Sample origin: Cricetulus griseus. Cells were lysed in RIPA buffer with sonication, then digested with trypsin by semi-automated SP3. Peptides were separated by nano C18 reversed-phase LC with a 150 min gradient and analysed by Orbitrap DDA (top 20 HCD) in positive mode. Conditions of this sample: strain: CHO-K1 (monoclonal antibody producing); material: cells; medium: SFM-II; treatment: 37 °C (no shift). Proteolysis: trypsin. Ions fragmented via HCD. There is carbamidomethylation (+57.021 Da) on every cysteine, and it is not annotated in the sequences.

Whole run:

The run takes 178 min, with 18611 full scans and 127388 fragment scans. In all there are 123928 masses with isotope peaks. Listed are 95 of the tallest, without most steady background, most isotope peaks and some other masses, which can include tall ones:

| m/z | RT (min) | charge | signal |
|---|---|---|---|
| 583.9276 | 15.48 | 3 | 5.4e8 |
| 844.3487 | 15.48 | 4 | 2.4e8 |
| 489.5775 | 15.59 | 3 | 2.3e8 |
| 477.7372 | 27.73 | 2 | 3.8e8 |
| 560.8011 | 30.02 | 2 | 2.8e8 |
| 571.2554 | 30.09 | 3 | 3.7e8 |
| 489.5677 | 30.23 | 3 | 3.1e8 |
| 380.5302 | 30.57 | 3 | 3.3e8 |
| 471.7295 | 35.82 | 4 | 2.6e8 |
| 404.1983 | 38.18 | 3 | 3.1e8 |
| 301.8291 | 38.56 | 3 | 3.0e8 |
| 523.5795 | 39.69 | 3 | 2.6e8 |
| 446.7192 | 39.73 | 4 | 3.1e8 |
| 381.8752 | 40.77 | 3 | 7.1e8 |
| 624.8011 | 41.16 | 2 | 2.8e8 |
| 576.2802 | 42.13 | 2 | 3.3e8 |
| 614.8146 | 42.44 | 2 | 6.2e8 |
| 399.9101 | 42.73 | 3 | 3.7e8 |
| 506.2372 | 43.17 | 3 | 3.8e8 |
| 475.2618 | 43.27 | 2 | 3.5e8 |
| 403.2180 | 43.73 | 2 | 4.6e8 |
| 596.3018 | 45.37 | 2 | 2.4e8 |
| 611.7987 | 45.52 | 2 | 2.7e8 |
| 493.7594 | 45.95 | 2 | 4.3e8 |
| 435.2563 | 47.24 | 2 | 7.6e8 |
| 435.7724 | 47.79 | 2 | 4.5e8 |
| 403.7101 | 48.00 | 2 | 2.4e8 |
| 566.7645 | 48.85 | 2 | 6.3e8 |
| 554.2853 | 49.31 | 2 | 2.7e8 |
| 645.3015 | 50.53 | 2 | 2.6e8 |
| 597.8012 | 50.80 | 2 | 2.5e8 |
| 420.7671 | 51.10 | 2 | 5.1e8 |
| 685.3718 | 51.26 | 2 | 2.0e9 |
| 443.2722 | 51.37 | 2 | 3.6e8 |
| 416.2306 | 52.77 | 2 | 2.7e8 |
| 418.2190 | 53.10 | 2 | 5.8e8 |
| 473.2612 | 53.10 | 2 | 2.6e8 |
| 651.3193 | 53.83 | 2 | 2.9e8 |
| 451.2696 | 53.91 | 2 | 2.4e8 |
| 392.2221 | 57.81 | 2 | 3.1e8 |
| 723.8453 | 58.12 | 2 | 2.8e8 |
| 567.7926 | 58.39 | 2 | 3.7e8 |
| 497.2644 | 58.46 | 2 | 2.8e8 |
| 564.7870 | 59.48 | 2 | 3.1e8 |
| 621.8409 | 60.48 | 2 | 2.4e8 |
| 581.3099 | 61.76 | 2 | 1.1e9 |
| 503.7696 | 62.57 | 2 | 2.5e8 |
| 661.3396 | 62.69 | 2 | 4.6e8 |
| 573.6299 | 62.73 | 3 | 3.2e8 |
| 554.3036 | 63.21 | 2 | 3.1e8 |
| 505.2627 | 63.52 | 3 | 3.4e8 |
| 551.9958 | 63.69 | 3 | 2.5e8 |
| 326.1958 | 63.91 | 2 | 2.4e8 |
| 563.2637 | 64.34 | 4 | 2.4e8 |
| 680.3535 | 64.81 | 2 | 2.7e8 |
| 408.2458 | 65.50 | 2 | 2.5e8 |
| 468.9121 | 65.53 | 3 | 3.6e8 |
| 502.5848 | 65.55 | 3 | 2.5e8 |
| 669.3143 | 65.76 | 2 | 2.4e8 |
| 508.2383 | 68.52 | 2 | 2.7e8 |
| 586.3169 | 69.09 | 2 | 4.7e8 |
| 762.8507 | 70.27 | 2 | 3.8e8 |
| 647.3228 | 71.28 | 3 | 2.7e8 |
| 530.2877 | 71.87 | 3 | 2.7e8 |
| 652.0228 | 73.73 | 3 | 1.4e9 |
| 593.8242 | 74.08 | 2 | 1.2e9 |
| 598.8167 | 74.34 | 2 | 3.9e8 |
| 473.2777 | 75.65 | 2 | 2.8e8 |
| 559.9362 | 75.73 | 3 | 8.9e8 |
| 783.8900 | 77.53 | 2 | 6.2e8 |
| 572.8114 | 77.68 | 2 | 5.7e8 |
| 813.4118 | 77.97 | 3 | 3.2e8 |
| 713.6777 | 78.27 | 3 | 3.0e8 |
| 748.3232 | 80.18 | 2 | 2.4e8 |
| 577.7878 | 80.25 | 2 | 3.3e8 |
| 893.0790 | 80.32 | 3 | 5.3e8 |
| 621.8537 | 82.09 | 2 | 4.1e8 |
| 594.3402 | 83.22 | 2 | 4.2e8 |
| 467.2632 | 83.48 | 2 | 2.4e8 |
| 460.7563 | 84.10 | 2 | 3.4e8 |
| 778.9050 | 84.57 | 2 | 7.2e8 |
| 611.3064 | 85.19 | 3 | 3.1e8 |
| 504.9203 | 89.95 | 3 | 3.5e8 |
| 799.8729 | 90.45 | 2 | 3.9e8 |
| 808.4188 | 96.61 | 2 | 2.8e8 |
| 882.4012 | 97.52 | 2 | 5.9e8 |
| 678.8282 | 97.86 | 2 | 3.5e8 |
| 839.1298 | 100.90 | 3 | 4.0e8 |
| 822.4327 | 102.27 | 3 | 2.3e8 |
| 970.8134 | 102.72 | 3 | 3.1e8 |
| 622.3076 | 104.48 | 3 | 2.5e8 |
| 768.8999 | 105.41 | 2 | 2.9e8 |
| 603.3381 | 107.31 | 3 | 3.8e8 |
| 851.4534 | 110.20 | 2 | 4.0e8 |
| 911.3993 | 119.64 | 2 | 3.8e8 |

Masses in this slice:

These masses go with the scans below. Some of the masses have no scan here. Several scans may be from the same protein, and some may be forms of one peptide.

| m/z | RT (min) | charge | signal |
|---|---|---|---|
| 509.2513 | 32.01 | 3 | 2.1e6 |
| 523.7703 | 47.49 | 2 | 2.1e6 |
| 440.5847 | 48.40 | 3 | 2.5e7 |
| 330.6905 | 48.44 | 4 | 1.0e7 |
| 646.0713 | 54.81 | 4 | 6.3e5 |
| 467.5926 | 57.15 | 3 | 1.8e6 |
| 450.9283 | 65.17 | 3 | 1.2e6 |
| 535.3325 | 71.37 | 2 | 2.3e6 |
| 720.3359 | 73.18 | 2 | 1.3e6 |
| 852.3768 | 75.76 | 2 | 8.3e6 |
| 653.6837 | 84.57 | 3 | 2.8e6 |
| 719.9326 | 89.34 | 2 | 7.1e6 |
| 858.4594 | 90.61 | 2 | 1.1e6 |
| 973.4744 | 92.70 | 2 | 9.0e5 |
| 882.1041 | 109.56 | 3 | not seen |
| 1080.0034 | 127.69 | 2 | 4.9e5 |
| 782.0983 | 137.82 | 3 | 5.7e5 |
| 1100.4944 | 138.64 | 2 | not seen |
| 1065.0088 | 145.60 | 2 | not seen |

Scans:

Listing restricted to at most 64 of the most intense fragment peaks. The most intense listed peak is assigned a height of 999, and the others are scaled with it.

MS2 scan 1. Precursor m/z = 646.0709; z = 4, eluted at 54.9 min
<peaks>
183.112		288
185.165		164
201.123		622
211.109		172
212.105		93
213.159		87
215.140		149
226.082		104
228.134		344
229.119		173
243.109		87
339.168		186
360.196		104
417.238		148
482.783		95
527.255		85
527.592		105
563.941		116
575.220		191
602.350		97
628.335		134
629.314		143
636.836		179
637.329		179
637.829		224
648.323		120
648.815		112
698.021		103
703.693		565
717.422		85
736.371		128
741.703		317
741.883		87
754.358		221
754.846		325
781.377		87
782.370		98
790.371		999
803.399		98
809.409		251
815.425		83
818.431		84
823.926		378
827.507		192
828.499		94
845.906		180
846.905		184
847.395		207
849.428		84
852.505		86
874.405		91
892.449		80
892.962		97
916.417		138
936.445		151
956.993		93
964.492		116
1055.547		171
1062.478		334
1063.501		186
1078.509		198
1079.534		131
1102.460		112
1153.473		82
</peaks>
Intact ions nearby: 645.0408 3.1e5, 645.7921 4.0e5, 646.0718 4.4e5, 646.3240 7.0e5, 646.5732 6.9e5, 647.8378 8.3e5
Candidate sequences:
- GVAMNPVEHPFGGGNHQHIGKPSTI | very likely, 90%
Protein: Large ribosomal subunit protein uL2 (Rpl8, A0A8C2QD22)
Fragment ions: 703.693 y20+++ | 823.926 y16++ | 228.134 b3+ | 741.703 y21+++ | 215.140 y2-H2O+ | 417.238 y4+ | 602.350 y6+ | 956.993 y18++ | 852.505 y8+ | 815.425 y16-NH3++ | 892.449 y17++

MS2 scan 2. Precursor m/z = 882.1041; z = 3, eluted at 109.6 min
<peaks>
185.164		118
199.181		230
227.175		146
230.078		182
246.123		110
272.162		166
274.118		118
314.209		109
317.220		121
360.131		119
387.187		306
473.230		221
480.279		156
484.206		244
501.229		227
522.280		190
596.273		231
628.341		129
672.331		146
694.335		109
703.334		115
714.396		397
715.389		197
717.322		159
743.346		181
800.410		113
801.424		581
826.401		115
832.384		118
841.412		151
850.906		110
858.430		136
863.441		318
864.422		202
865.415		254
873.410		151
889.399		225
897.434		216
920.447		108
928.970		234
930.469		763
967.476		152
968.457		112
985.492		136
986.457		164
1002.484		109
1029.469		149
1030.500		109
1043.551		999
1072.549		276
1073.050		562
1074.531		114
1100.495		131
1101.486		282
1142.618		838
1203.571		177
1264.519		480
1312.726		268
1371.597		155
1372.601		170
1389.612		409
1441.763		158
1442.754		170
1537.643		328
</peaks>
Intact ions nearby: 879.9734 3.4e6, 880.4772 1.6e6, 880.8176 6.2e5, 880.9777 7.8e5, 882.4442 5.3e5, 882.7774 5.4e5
Candidate sequences:
- TGIDNPIFDTEEGIVLESPHYAVK | near certain, 99%
Protein: Protein PALS1 (Mpp5, G3H1M7)
Fragment ions: 1043.551 y9+ | 1142.618 y10+ | 930.469 y8+ | 801.424 y7+ | 1073.050 y19++ 13C | 1389.612 b13+ | 714.396 y6+ | 387.187 b4+ | 1072.549 y19++ | 1312.726 y12+ | 484.206 b5-NH3+ | 501.229 b5+ | 522.280 y9++ | 230.078 int DN | 1442.754 y13+ 13C | 1372.601 b13-NH3+ | 272.162 b3+ | 1441.763 y13+ | 480.279 y4+ | 1371.597 b13-H2O+ | 967.476 y17++ | 841.412 b8-NH3+ | 858.430 b8+ | 317.220 y3+ | 703.334 int PIFDTE | 694.335 b7-NH3+

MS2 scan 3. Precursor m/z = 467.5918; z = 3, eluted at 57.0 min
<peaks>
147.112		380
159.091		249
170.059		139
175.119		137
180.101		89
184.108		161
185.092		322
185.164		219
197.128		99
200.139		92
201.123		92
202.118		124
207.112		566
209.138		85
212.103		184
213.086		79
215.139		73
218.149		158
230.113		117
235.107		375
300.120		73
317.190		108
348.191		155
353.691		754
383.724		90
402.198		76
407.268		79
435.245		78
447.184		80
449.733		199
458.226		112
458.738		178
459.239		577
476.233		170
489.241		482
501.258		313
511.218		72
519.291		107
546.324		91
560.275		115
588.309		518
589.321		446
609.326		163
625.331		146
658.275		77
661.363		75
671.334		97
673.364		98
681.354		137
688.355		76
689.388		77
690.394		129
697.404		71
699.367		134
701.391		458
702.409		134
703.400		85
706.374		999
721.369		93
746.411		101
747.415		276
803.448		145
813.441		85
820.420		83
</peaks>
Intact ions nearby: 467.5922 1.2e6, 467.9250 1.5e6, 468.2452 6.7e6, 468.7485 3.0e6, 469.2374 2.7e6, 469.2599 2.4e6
Candidate sequences:
- KSEGVPTILEEAK | near certain, 99%
Protein: Protein diaphanous homolog 1 (Diaph1, A0A9J7J7U5)
Fragment ions: 589.321 y5+ | 147.112 y1+ | 501.258 b5+ | 476.233 y4+ | 218.149 y2+ | 803.448 y7+ | 681.354 b7-H2O+ | 702.409 y6+ | 699.367 b7+ | 458.226 y4-H2O+ | 201.123 y2-NH3+ | 200.139 y2-H2O+ | 402.198 b4+

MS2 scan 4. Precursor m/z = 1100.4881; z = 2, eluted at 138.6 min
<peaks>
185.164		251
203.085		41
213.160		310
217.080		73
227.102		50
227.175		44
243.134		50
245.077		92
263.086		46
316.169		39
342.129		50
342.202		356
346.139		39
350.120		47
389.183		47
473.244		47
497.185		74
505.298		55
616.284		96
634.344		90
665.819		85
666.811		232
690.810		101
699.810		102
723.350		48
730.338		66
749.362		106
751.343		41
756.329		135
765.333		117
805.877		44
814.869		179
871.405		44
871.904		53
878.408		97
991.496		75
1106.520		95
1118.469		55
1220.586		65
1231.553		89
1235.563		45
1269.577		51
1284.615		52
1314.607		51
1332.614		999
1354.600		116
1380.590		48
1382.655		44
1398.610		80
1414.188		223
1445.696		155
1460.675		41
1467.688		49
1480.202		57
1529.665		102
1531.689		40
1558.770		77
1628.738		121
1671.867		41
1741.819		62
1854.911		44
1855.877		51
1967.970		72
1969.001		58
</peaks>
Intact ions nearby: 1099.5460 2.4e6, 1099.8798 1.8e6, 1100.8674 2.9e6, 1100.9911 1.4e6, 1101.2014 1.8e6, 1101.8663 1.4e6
Candidate sequences:
- LVESECSQANLVEMIFSED | very likely, 90%
Protein: Thioredoxin domain-containing protein 17 (I79_013736, G3HSA7)
Fragment ions: 342.202 b3+ | 213.160 b2+ | 185.164 a2+ | 245.077 y2-H2O+ | 1231.553 b11+ | 497.185 y4+ | 1118.469 b10+ | 350.120 y3+ | 263.086 y2+

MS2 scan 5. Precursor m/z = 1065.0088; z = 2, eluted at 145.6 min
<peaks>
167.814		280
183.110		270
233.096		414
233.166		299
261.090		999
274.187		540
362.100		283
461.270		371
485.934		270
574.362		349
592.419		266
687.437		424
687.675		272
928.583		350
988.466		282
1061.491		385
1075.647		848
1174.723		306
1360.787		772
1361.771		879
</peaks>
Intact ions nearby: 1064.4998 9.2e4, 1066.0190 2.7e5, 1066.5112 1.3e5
Candidate sequences:
- MEMDDFGEVFQILLNTVK | very likely, 90%
Protein: Protein diaphanous homolog 1 (Diaph1, A0A9J7J7U5)
Fragment ions: 261.090 b2+ | 1075.647 y9+ | 1360.787 y12+ | 687.437 y6+ | 233.096 a2+ | 461.270 y4+ | 928.583 y8+ | 574.362 y5+ | 1174.723 y10+ | 362.100 int MDD

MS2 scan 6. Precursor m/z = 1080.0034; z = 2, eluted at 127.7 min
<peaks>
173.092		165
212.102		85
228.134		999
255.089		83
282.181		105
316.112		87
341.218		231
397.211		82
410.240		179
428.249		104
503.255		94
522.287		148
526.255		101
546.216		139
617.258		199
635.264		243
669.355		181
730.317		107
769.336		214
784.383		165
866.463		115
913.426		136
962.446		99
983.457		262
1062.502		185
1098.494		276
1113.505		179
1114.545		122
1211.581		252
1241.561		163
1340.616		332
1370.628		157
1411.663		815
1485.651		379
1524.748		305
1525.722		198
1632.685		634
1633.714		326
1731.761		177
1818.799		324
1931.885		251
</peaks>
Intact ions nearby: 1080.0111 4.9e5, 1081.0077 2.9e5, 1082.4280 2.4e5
Candidate sequences:
- VQLSVFDEQAEEDFFDLK | very likely, 90%
Protein: Protein diaphanous homolog 1 (Diaph1, A0A9J7J7U5)
Fragment ions: 228.134 b2+ | 1632.685 y13+ | 1818.799 y15+ | 1931.885 y16+ | 341.218 b3+ | 669.355 y5+ | 410.240 b4-H2O+ | 1113.505 y9+ | 1731.761 y14+ | 784.383 y6+ | 1241.561 y10+ | 522.287 y4+ | 913.426 y7+ | 428.249 b4+
Further peaks fit a co-eluting peptide: TAFDEAIAELDTLNEESYK, 2+, precursor 1080.00. Ions: 173.092 b2+ | 635.264 b6+ | 769.336 y6+ | 983.457 y8+ | 1098.494 y9+ | 1211.581 y10+ | 1340.616 y11+

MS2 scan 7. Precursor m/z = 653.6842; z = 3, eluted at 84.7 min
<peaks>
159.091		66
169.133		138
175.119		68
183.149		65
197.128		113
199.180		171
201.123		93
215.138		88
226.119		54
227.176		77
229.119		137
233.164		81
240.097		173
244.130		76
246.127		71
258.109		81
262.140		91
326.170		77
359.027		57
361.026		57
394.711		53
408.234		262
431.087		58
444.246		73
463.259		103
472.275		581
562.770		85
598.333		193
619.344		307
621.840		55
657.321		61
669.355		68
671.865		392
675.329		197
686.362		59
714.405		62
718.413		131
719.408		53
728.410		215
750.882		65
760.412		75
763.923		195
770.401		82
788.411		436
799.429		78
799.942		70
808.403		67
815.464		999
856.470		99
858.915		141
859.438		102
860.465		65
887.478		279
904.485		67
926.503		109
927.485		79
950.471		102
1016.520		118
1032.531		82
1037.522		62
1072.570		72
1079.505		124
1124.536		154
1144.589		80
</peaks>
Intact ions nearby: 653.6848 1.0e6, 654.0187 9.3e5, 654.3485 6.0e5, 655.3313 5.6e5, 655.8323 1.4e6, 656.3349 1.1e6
Candidate sequences:
- DKISSSGIVEQPVFPIDK | near certain, 99%
Protein: Protein O-mannosyl-transferase TMTC3 (Tmtc3, A0A9J7F5M0)
Fragment ions: 815.464 y7+ | 472.275 y4+ | 788.411 b8+ | 619.344 y5+ | 887.478 b9+ | 408.234 y7++ | 675.329 b7+ | 240.097 int EQ-H2O | 169.133 int PV-CO | 229.119 int VE | 718.413 y6+ | 1016.520 b10+ | 197.128 int PV | 926.503 y8-NH3+ | 463.259 y8-H2O++ | 201.123 int IS | 262.140 y2+ | 770.401 b8-H2O+ | 258.109 int EQ | 1144.589 b11+ | 326.170 int PID | 244.130 b2+ | 444.246 b4+ | 1072.570 y9+ | 669.355 int PVFPID | 657.321 b7-H2O+ | 226.119 b2-H2O+ | 394.711 b8++

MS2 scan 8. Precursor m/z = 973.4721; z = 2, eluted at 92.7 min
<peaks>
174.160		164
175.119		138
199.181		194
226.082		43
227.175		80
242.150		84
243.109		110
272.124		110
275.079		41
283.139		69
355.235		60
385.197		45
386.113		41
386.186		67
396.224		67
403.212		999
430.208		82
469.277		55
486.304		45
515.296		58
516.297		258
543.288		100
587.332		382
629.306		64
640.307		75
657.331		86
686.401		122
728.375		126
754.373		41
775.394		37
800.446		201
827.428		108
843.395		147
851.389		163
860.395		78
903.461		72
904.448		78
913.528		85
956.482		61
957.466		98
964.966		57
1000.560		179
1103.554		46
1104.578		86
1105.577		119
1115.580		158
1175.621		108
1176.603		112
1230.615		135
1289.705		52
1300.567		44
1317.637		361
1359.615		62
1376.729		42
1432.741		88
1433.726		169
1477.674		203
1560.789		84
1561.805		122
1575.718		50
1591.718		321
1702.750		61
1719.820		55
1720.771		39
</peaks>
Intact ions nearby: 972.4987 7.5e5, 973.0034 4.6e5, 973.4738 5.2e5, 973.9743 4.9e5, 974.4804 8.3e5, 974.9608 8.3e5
Candidate sequences:
- LLQNCSDDSLNVALPMR | near certain, 99%
Protein: Ubiquitin-protein ligase E3C (Ube3c, A0A8C2LZX2)
Fragment ions: 403.212 y3+ | 587.332 y5+ | 1317.637 y12+ | 1591.718 y14+ | 516.297 y4+ | 1477.674 y13+ | 800.446 y7+ | 199.181 a2+ | 1000.560 y9+ | 851.389 y15-H2O++ | 1115.580 y10+ | 175.119 y1+ | 1230.615 y11+ | 686.401 y6+ | 243.109 int QN | 913.528 y8+ | 242.150 int LQ | 227.175 b2+ | 860.395 y15++ | 386.186 y3-NH3+ | 629.306 b5+ | 1359.615 b12+ | 1702.750 y15-NH3+ | 355.235 b3+ | 964.966 prec-NH3++ | 469.277 b4+ | 275.079 int NC

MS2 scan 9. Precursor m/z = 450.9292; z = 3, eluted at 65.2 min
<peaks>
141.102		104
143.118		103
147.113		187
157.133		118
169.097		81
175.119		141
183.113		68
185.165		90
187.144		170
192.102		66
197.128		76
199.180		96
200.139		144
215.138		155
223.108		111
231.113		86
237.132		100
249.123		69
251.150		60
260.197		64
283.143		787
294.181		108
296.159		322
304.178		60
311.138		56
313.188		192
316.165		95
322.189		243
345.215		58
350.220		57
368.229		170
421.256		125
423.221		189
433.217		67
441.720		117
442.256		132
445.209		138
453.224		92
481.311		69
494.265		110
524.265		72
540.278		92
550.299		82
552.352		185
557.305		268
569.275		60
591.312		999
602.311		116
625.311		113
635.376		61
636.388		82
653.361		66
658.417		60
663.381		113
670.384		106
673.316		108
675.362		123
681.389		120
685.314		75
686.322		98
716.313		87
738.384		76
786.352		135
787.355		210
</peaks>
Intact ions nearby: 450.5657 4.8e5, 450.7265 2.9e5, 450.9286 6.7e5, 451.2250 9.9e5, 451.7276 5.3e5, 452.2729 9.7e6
Candidate sequences: unassigned

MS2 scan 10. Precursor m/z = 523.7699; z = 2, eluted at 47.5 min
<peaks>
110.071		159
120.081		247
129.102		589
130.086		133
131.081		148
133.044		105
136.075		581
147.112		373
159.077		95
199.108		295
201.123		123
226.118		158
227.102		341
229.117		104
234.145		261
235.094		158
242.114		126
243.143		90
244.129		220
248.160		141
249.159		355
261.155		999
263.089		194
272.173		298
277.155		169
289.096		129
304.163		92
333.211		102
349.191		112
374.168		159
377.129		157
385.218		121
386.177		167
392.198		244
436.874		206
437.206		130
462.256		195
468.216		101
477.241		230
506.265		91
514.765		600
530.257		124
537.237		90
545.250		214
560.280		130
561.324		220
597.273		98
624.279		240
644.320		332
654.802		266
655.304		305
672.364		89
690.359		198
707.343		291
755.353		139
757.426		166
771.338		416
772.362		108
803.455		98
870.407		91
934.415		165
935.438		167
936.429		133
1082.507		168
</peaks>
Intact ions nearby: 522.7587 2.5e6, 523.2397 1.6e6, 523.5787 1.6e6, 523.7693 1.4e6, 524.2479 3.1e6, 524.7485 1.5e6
Candidate sequences:
- QDLEVEVSK | near certain, 99%
Protein: Protein diaphanous homolog 1 (Diaph1, A0A9J7J7U5)
Fragment ions: 514.765 prec-H2O++ | 129.102 y1-H2O+ | 147.112 y1+ | 234.145 y2+ | 561.324 y5+ | 690.359 y6+ | 462.256 y4+ | 130.086 y1-NH3+ | 333.211 y3+ | 468.216 b4-H2O+ | 803.455 y7+ | 672.364 y6-H2O+

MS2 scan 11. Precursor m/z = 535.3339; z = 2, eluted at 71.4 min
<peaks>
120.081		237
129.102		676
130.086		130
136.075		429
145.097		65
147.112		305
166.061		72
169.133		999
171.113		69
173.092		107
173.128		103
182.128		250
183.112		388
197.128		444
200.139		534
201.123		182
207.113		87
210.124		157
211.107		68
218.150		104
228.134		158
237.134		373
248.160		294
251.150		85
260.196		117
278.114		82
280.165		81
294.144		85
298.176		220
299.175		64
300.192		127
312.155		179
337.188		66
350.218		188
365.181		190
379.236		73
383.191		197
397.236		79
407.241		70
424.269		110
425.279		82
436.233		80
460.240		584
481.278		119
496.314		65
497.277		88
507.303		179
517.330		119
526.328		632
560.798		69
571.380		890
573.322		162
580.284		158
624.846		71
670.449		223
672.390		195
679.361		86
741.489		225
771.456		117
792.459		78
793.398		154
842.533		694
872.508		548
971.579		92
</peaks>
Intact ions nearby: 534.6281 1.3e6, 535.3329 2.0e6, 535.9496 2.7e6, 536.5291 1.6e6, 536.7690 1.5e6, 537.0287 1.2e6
Candidate sequences:
- QVTAVPTLLK | near certain, 99%
Protein: Thioredoxin domain-containing protein 17 (I79_013736, G3HSA7)
Fragment ions: 571.380 y5+ | 842.533 y8+ | 129.102 y1-H2O+ | 526.328 prec-H2O++ | 200.139 a2+ | 147.112 y1+ | 741.489 y7+ | 670.449 y6+ | 298.176 int VPT | 383.191 b4-NH3+ | 312.155 b3-NH3+ | 228.134 b2+ | 210.124 b2-H2O+ | 130.086 y1-NH3+ | 481.278 b5-H2O+ | 260.196 y2+ | 280.165 int VPT-H2O | 792.459 b8-H2O+ | 211.107 b2-NH3+

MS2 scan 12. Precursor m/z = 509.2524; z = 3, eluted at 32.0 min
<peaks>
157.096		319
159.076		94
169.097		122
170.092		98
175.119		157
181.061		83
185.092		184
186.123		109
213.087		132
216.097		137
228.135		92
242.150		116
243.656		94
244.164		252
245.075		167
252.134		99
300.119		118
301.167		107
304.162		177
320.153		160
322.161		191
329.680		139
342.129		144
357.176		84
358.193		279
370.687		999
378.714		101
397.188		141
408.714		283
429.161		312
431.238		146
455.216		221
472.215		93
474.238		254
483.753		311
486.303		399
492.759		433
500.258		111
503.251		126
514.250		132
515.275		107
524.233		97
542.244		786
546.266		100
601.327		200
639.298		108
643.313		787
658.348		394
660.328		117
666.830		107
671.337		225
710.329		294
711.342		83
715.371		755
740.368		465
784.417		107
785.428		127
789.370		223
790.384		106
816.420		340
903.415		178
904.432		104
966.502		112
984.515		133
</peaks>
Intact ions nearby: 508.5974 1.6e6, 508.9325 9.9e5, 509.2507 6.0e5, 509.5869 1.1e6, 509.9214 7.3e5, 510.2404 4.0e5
Candidate sequences:
- SPDELPATGGDGGKPK | near certain, 99%
Protein: Protein diaphanous homolog 1 (Diaph1, A0A9J7J7U5)
Fragment ions: 542.244 b5+ | 715.371 y8+ | 492.759 y11++ | 486.303 y5+ | 658.348 y7+ | 816.420 y9+ | 157.096 a2+ | 429.161 b4+ | 483.753 y11-H2O++ | 710.329 b7+ | 408.714 y9++ | 358.193 y8++ | 244.164 y2+ | 671.337 y14++ | 455.216 int PDEL | 601.327 y6+ | 185.092 b2+ | 245.075 int DE | 342.129 int PDE | 329.680 y7++ | 216.097 int TGG | 984.515 y11+ | 514.250 a5+ | 213.087 int PD | 503.251 prec-H2O+++ | 169.097 int PA | 300.119 b3+ | 966.502 y11-H2O+ | 186.123 int GK | 639.298 b6+ | 301.167 y6++ | 524.233 b5-H2O+ | 159.076 int TG | 243.656 y5++ | 711.342 y15-NH3++

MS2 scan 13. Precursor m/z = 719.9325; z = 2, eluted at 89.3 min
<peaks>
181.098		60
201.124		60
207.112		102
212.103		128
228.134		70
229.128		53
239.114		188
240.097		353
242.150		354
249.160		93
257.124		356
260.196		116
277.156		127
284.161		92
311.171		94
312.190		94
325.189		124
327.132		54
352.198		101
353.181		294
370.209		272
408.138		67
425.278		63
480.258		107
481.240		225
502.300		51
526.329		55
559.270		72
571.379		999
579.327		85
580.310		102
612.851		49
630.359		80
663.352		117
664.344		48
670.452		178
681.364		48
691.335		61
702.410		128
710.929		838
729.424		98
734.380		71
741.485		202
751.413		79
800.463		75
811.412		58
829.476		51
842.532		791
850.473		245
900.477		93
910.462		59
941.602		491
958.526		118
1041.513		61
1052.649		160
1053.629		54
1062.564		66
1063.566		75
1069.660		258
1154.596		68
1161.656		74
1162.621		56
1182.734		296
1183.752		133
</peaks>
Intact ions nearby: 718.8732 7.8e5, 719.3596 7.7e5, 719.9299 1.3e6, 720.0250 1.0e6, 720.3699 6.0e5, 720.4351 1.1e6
Compared with scan 11, the neutral mass is about 369.20 Da heavier. Recurring here: that scan's y2+, y5+, y6+, y7+ and y8+.
Candidate sequences:
- QQLQVTAVPTLLK | near certain, 99%
Protein: Thioredoxin domain-containing protein 17 (I79_013736, G3HSA7)
Fragment ions: 571.379 y5+ | 710.929 prec-H2O++ | 842.532 y8+ | 941.602 y9+ | 257.124 b2+ | 242.150 int QL | 240.097 b2-NH3+ | 1182.734 y11+ | 353.181 b3-NH3+ | 370.209 b3+ | 1069.660 y10+ | 850.473 b8-H2O+ | 481.240 b4-NH3+ | 741.485 y7+ | 239.114 b2-H2O+ | 670.452 y6+ | 260.196 y2+ | 480.258 b4-H2O+ | 580.310 b5-NH3+ | 352.198 b3-H2O+ | 312.190 int PTL | 579.327 b5-H2O+ | 751.413 b7-H2O+ | 1161.656 b11-H2O+ | 228.134 int QV | 425.278 int PTLL | 201.124 int VT | 526.329 y10-H2O++ | 229.128 a2+
Further peaks fit a co-eluting peptide: YAGSALQYEDVGTAVQNLQK, 3+, precursor 719.02. Ions: 502.300 y4+ | 630.359 y5+ | 691.335 b7+ | 729.424 y6+ | 800.463 y7+ | 958.526 y9+

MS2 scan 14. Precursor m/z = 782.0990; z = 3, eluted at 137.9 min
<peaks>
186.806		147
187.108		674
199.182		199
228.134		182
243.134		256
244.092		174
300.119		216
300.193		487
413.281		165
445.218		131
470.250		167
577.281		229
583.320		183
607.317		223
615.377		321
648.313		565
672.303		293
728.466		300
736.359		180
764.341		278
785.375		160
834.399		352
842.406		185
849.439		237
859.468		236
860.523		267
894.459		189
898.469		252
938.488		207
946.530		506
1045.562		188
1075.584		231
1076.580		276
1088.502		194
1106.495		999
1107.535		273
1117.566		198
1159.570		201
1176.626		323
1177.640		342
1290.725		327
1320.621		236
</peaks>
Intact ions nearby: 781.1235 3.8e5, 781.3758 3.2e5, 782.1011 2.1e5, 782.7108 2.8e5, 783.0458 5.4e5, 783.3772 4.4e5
Candidate sequences:
- SVILEVNEAVLTESMIQNLIK with an M+1 precursor | very likely, 85%
Protein: Protein diaphanous homolog 1 (Diaph1, A0A9J7J7U5)
Fragment ions: 187.108 b2+ | 946.530 y8+ | 300.193 b3+ | 1176.626 y10+ | 615.377 y5+ | 728.466 y6+ | 1076.580 y9+ 13C | 1075.584 y9+ | 938.488 b9-NH3+ | 413.281 b4+

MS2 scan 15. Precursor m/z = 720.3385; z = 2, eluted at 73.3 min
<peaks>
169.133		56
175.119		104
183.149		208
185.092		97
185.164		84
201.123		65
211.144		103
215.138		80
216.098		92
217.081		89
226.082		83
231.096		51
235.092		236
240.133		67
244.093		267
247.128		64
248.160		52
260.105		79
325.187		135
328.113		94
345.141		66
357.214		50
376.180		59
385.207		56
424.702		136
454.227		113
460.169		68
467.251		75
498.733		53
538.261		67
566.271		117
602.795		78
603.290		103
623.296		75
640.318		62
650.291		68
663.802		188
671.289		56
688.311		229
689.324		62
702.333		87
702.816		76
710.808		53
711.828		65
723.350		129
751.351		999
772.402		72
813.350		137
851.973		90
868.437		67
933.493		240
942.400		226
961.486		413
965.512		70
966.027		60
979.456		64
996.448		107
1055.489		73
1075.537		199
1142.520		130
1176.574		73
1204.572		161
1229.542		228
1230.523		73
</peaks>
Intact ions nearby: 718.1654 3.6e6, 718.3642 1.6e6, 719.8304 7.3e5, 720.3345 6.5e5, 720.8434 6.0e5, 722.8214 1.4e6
Candidate sequences:
- LPSSIEYSDLCR | very likely, 90%
Protein: Ubiquitin-protein ligase E3C (Ube3c, A0A8C2LZX2)
Fragment ions: 1229.542 y10+ | 942.400 y7+ | 183.149 a2+ | 663.802 y11++ | 813.350 y6+ | 1142.520 y9+ | 175.119 y1+ | 211.144 b2+ | 1055.489 y8+ | 650.291 y5+ | 711.828 prec-NH3++ | 385.207 b4+ | 357.214 a4+

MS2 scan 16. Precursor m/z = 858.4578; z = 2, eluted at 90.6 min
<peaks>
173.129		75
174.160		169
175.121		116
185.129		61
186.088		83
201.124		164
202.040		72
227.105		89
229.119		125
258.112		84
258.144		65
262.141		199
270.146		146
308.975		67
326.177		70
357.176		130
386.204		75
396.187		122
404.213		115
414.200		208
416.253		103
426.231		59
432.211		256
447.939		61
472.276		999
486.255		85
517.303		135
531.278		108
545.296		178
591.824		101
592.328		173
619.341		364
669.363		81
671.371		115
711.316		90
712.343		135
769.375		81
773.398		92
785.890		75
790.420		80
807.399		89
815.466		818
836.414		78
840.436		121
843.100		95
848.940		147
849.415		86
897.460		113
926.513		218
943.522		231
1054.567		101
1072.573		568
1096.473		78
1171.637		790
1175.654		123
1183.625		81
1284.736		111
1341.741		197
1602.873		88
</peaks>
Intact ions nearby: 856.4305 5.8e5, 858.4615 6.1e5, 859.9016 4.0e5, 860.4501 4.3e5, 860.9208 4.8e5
Relative to scan 7, this peptide measures about 243.13 Da lighter. Shared peaks include scan 7's y2+, y4+, y5+, y7+ and y9+. Shifted by that mass: scan 7's b10+ to 773.398 (b8+ here).
Candidate sequences:
- ISSSGIVEQPVFPIDK | near certain, 99%
Protein: Protein O-mannosyl-transferase TMTC3 (Tmtc3, A0A9J7F5M0)
Fragment ions: 472.276 y4+ | 815.466 y7+ | 1171.637 y10+ | 1072.573 y9+ | 619.341 y5+ | 432.211 b5+ | 943.522 y8+ | 926.513 y8-NH3+ | 414.200 b5-H2O+ | 262.141 y2+ | 1341.741 y12+ | 545.296 b6+ | 201.124 b2+ | 270.146 b3-H2O+ | 357.176 b4-H2O+ | 229.119 int VE | 404.213 a5+ | 671.371 y12++ | 1284.736 y11+ | 1054.567 y9-H2O+ | 773.398 b8+ | 669.363 int PVFPID | 173.129 a2+ | 258.144 int SGI

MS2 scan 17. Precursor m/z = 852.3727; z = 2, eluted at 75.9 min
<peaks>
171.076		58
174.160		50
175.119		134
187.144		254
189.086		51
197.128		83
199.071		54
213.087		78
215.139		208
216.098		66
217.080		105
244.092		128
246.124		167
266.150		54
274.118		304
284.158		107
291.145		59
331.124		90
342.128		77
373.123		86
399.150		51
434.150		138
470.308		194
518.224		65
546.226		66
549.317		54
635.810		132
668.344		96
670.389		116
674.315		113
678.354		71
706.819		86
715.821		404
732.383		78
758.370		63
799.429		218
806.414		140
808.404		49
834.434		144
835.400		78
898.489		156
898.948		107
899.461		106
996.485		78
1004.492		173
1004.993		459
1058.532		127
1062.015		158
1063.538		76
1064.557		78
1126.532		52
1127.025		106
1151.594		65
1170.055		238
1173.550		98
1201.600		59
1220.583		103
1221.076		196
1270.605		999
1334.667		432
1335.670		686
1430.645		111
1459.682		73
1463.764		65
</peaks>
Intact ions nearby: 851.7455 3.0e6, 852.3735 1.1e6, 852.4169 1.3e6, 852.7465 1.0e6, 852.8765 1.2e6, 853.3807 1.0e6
Candidate sequences:
- SWCPDCVEAEPVVR | near certain, 99%
Protein: Thioredoxin domain-containing protein 17 (I79_013736, G3HSA7)
Fragment ions: 1270.605 y11+ | 715.821 y12++ | 274.118 b2+ | 799.429 y7+ | 470.308 y4+ | 246.124 a2+ | 898.489 y8+ | 434.150 b3+ | 175.119 y1+ | 635.810 y11++ | 1058.532 y9+ | 670.389 y6+ | 1430.645 y12+ | 1173.550 y10+ | 706.819 y12-H2O++
Further peaks fit a co-eluting peptide: ITSENPDEGFKPSSGTVQELNFR, 3+, precursor 851.41. Ions: 215.139 b2+ | 549.317 y4+ | 678.354 y5+ | 806.414 y6+ | 1334.667 y12+

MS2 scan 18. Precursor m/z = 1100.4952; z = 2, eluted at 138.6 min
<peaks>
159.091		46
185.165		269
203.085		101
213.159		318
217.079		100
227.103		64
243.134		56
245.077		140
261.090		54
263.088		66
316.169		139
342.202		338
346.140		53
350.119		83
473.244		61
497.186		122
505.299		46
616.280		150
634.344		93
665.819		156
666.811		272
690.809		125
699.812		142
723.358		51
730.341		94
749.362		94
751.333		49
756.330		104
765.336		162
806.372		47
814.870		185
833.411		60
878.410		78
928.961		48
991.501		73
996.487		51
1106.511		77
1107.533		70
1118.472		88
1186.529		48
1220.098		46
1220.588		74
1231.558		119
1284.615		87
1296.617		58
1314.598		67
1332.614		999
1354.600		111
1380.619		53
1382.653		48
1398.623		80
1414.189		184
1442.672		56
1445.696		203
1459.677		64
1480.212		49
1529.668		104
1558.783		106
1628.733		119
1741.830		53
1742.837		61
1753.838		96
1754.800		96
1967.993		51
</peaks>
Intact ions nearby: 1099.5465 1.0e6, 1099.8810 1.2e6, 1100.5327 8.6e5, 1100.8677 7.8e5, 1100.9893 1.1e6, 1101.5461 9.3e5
The same precursor as scan 4 and at about the same time. Recurring here: that scan's b2+, b3+, b10+, b11+, y2+, y3+ and y4+.
Candidate sequences:
- LVESECSQANLVEMIFSED | very likely, 90%
Protein: Thioredoxin domain-containing protein 17 (I79_013736, G3HSA7)
Fragment ions: 342.202 b3+ | 213.159 b2+ | 185.165 a2+ | 245.077 y2-H2O+ | 497.186 y4+ | 1231.558 b11+ | 1118.472 b10+ | 350.119 y3+ | 263.088 y2+ | 1459.677 b13+ | 473.244 int LVEM

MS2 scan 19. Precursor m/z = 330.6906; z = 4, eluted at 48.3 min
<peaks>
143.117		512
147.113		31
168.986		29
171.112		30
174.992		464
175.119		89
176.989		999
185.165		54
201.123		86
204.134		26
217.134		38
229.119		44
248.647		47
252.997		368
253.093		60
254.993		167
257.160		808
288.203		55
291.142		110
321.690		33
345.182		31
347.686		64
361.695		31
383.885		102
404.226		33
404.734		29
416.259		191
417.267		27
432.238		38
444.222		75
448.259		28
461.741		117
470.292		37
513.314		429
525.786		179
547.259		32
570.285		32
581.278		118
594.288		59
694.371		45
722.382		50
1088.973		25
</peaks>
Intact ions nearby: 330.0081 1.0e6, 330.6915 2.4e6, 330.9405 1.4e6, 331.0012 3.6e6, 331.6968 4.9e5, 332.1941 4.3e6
Candidate sequences:
- GIVKDIIHDPGR | near certain, 99%
Protein: Large ribosomal subunit protein uL2 (Rpl8, A0A8C2QD22)
Fragment ions: 257.160 b5++ | 143.117 a2+ | 525.786 y9++ | 581.278 y5+ | 461.741 y8++ | 291.142 y5++ | 383.885 y10+++ | 175.119 y1+ | 444.222 y4+ | 347.686 y6++ | 694.371 y6+ | 404.226 y7++ | 171.112 b2+

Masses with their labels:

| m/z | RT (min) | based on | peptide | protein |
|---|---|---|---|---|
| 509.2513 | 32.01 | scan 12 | SPDELPATGGDGGKPK | Diaph1 |
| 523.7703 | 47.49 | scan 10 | QDLEVEVSK | Diaph1 |
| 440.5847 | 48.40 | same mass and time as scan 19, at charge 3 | GIVKDIIHDPGR | Rpl8 |
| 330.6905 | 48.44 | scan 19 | GIVKDIIHDPGR | Rpl8 |
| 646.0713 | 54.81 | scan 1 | GVAMNPVEHPFGGGNHQHIGKPSTI | Rpl8 |
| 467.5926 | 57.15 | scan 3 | KSEGVPTILEEAK | Diaph1 |
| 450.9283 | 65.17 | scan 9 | unknown | - |
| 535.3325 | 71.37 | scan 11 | QVTAVPTLLK | Thioredoxin domain-containing protein 17 (G3HSA7) |
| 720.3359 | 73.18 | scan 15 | LPSSIEYSDLCR | Ube3c |
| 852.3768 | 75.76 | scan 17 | SWCPDCVEAEPVVR | Thioredoxin domain-containing protein 17 (G3HSA7) |
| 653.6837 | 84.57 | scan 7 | DKISSSGIVEQPVFPIDK | Tmtc3 |
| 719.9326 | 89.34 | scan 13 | QQLQVTAVPTLLK | Thioredoxin domain-containing protein 17 (G3HSA7) |
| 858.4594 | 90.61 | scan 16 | ISSSGIVEQPVFPIDK | Tmtc3 |
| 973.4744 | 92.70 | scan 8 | LLQNCSDDSLNVALPMR | Ube3c |
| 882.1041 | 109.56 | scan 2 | TGIDNPIFDTEEGIVLESPHYAVK | Mpp5 |
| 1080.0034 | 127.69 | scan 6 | VQLSVFDEQAEEDFFDLK | Diaph1 |
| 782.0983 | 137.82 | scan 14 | SVILEVNEAVLTESMIQNLIK with an M+1 precursor | Diaph1 |
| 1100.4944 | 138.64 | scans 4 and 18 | LVESECSQANLVEMIFSED | Thioredoxin domain-containing protein 17 (G3HSA7) |
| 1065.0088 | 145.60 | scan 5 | MEMDDFGEVFQILLNTVK | Diaph1 |

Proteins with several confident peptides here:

- Scans 1 and 19: 2 peptides of Large ribosomal subunit protein uL2 (Rpl8, A0A8C2QD22). These scans cover residues 43-54 and 208-232 of its 264 residues.
- Scans 3, 5, 6, 10, 12 and 14: 6 peptides of Protein diaphanous homolog 1 (Diaph1, A0A9J7J7U5). These scans cover residues 22-37, 360-377, 385-402, 535-543, 854-874 and 1231-1243 of its 1250 residues.
- Scans 4, 11, 13, 17 and 18: 4 peptides of Thioredoxin domain-containing protein 17 (I79_013736, G3HSA7). These scans cover residues 94-107, 139-151 and 158-176 of its 176 residues.
- Scans 7 and 16: 2 peptides of Protein O-mannosyl-transferase TMTC3 (Tmtc3, A0A9J7F5M0). These scans cover residues 825-842 of its 925 residues.
- Scans 8 and 15: 2 peptides of Ubiquitin-protein ligase E3C (Ube3c, A0A8C2LZX2). These scans cover residues 154-170 and 219-230 of its 1083 residues.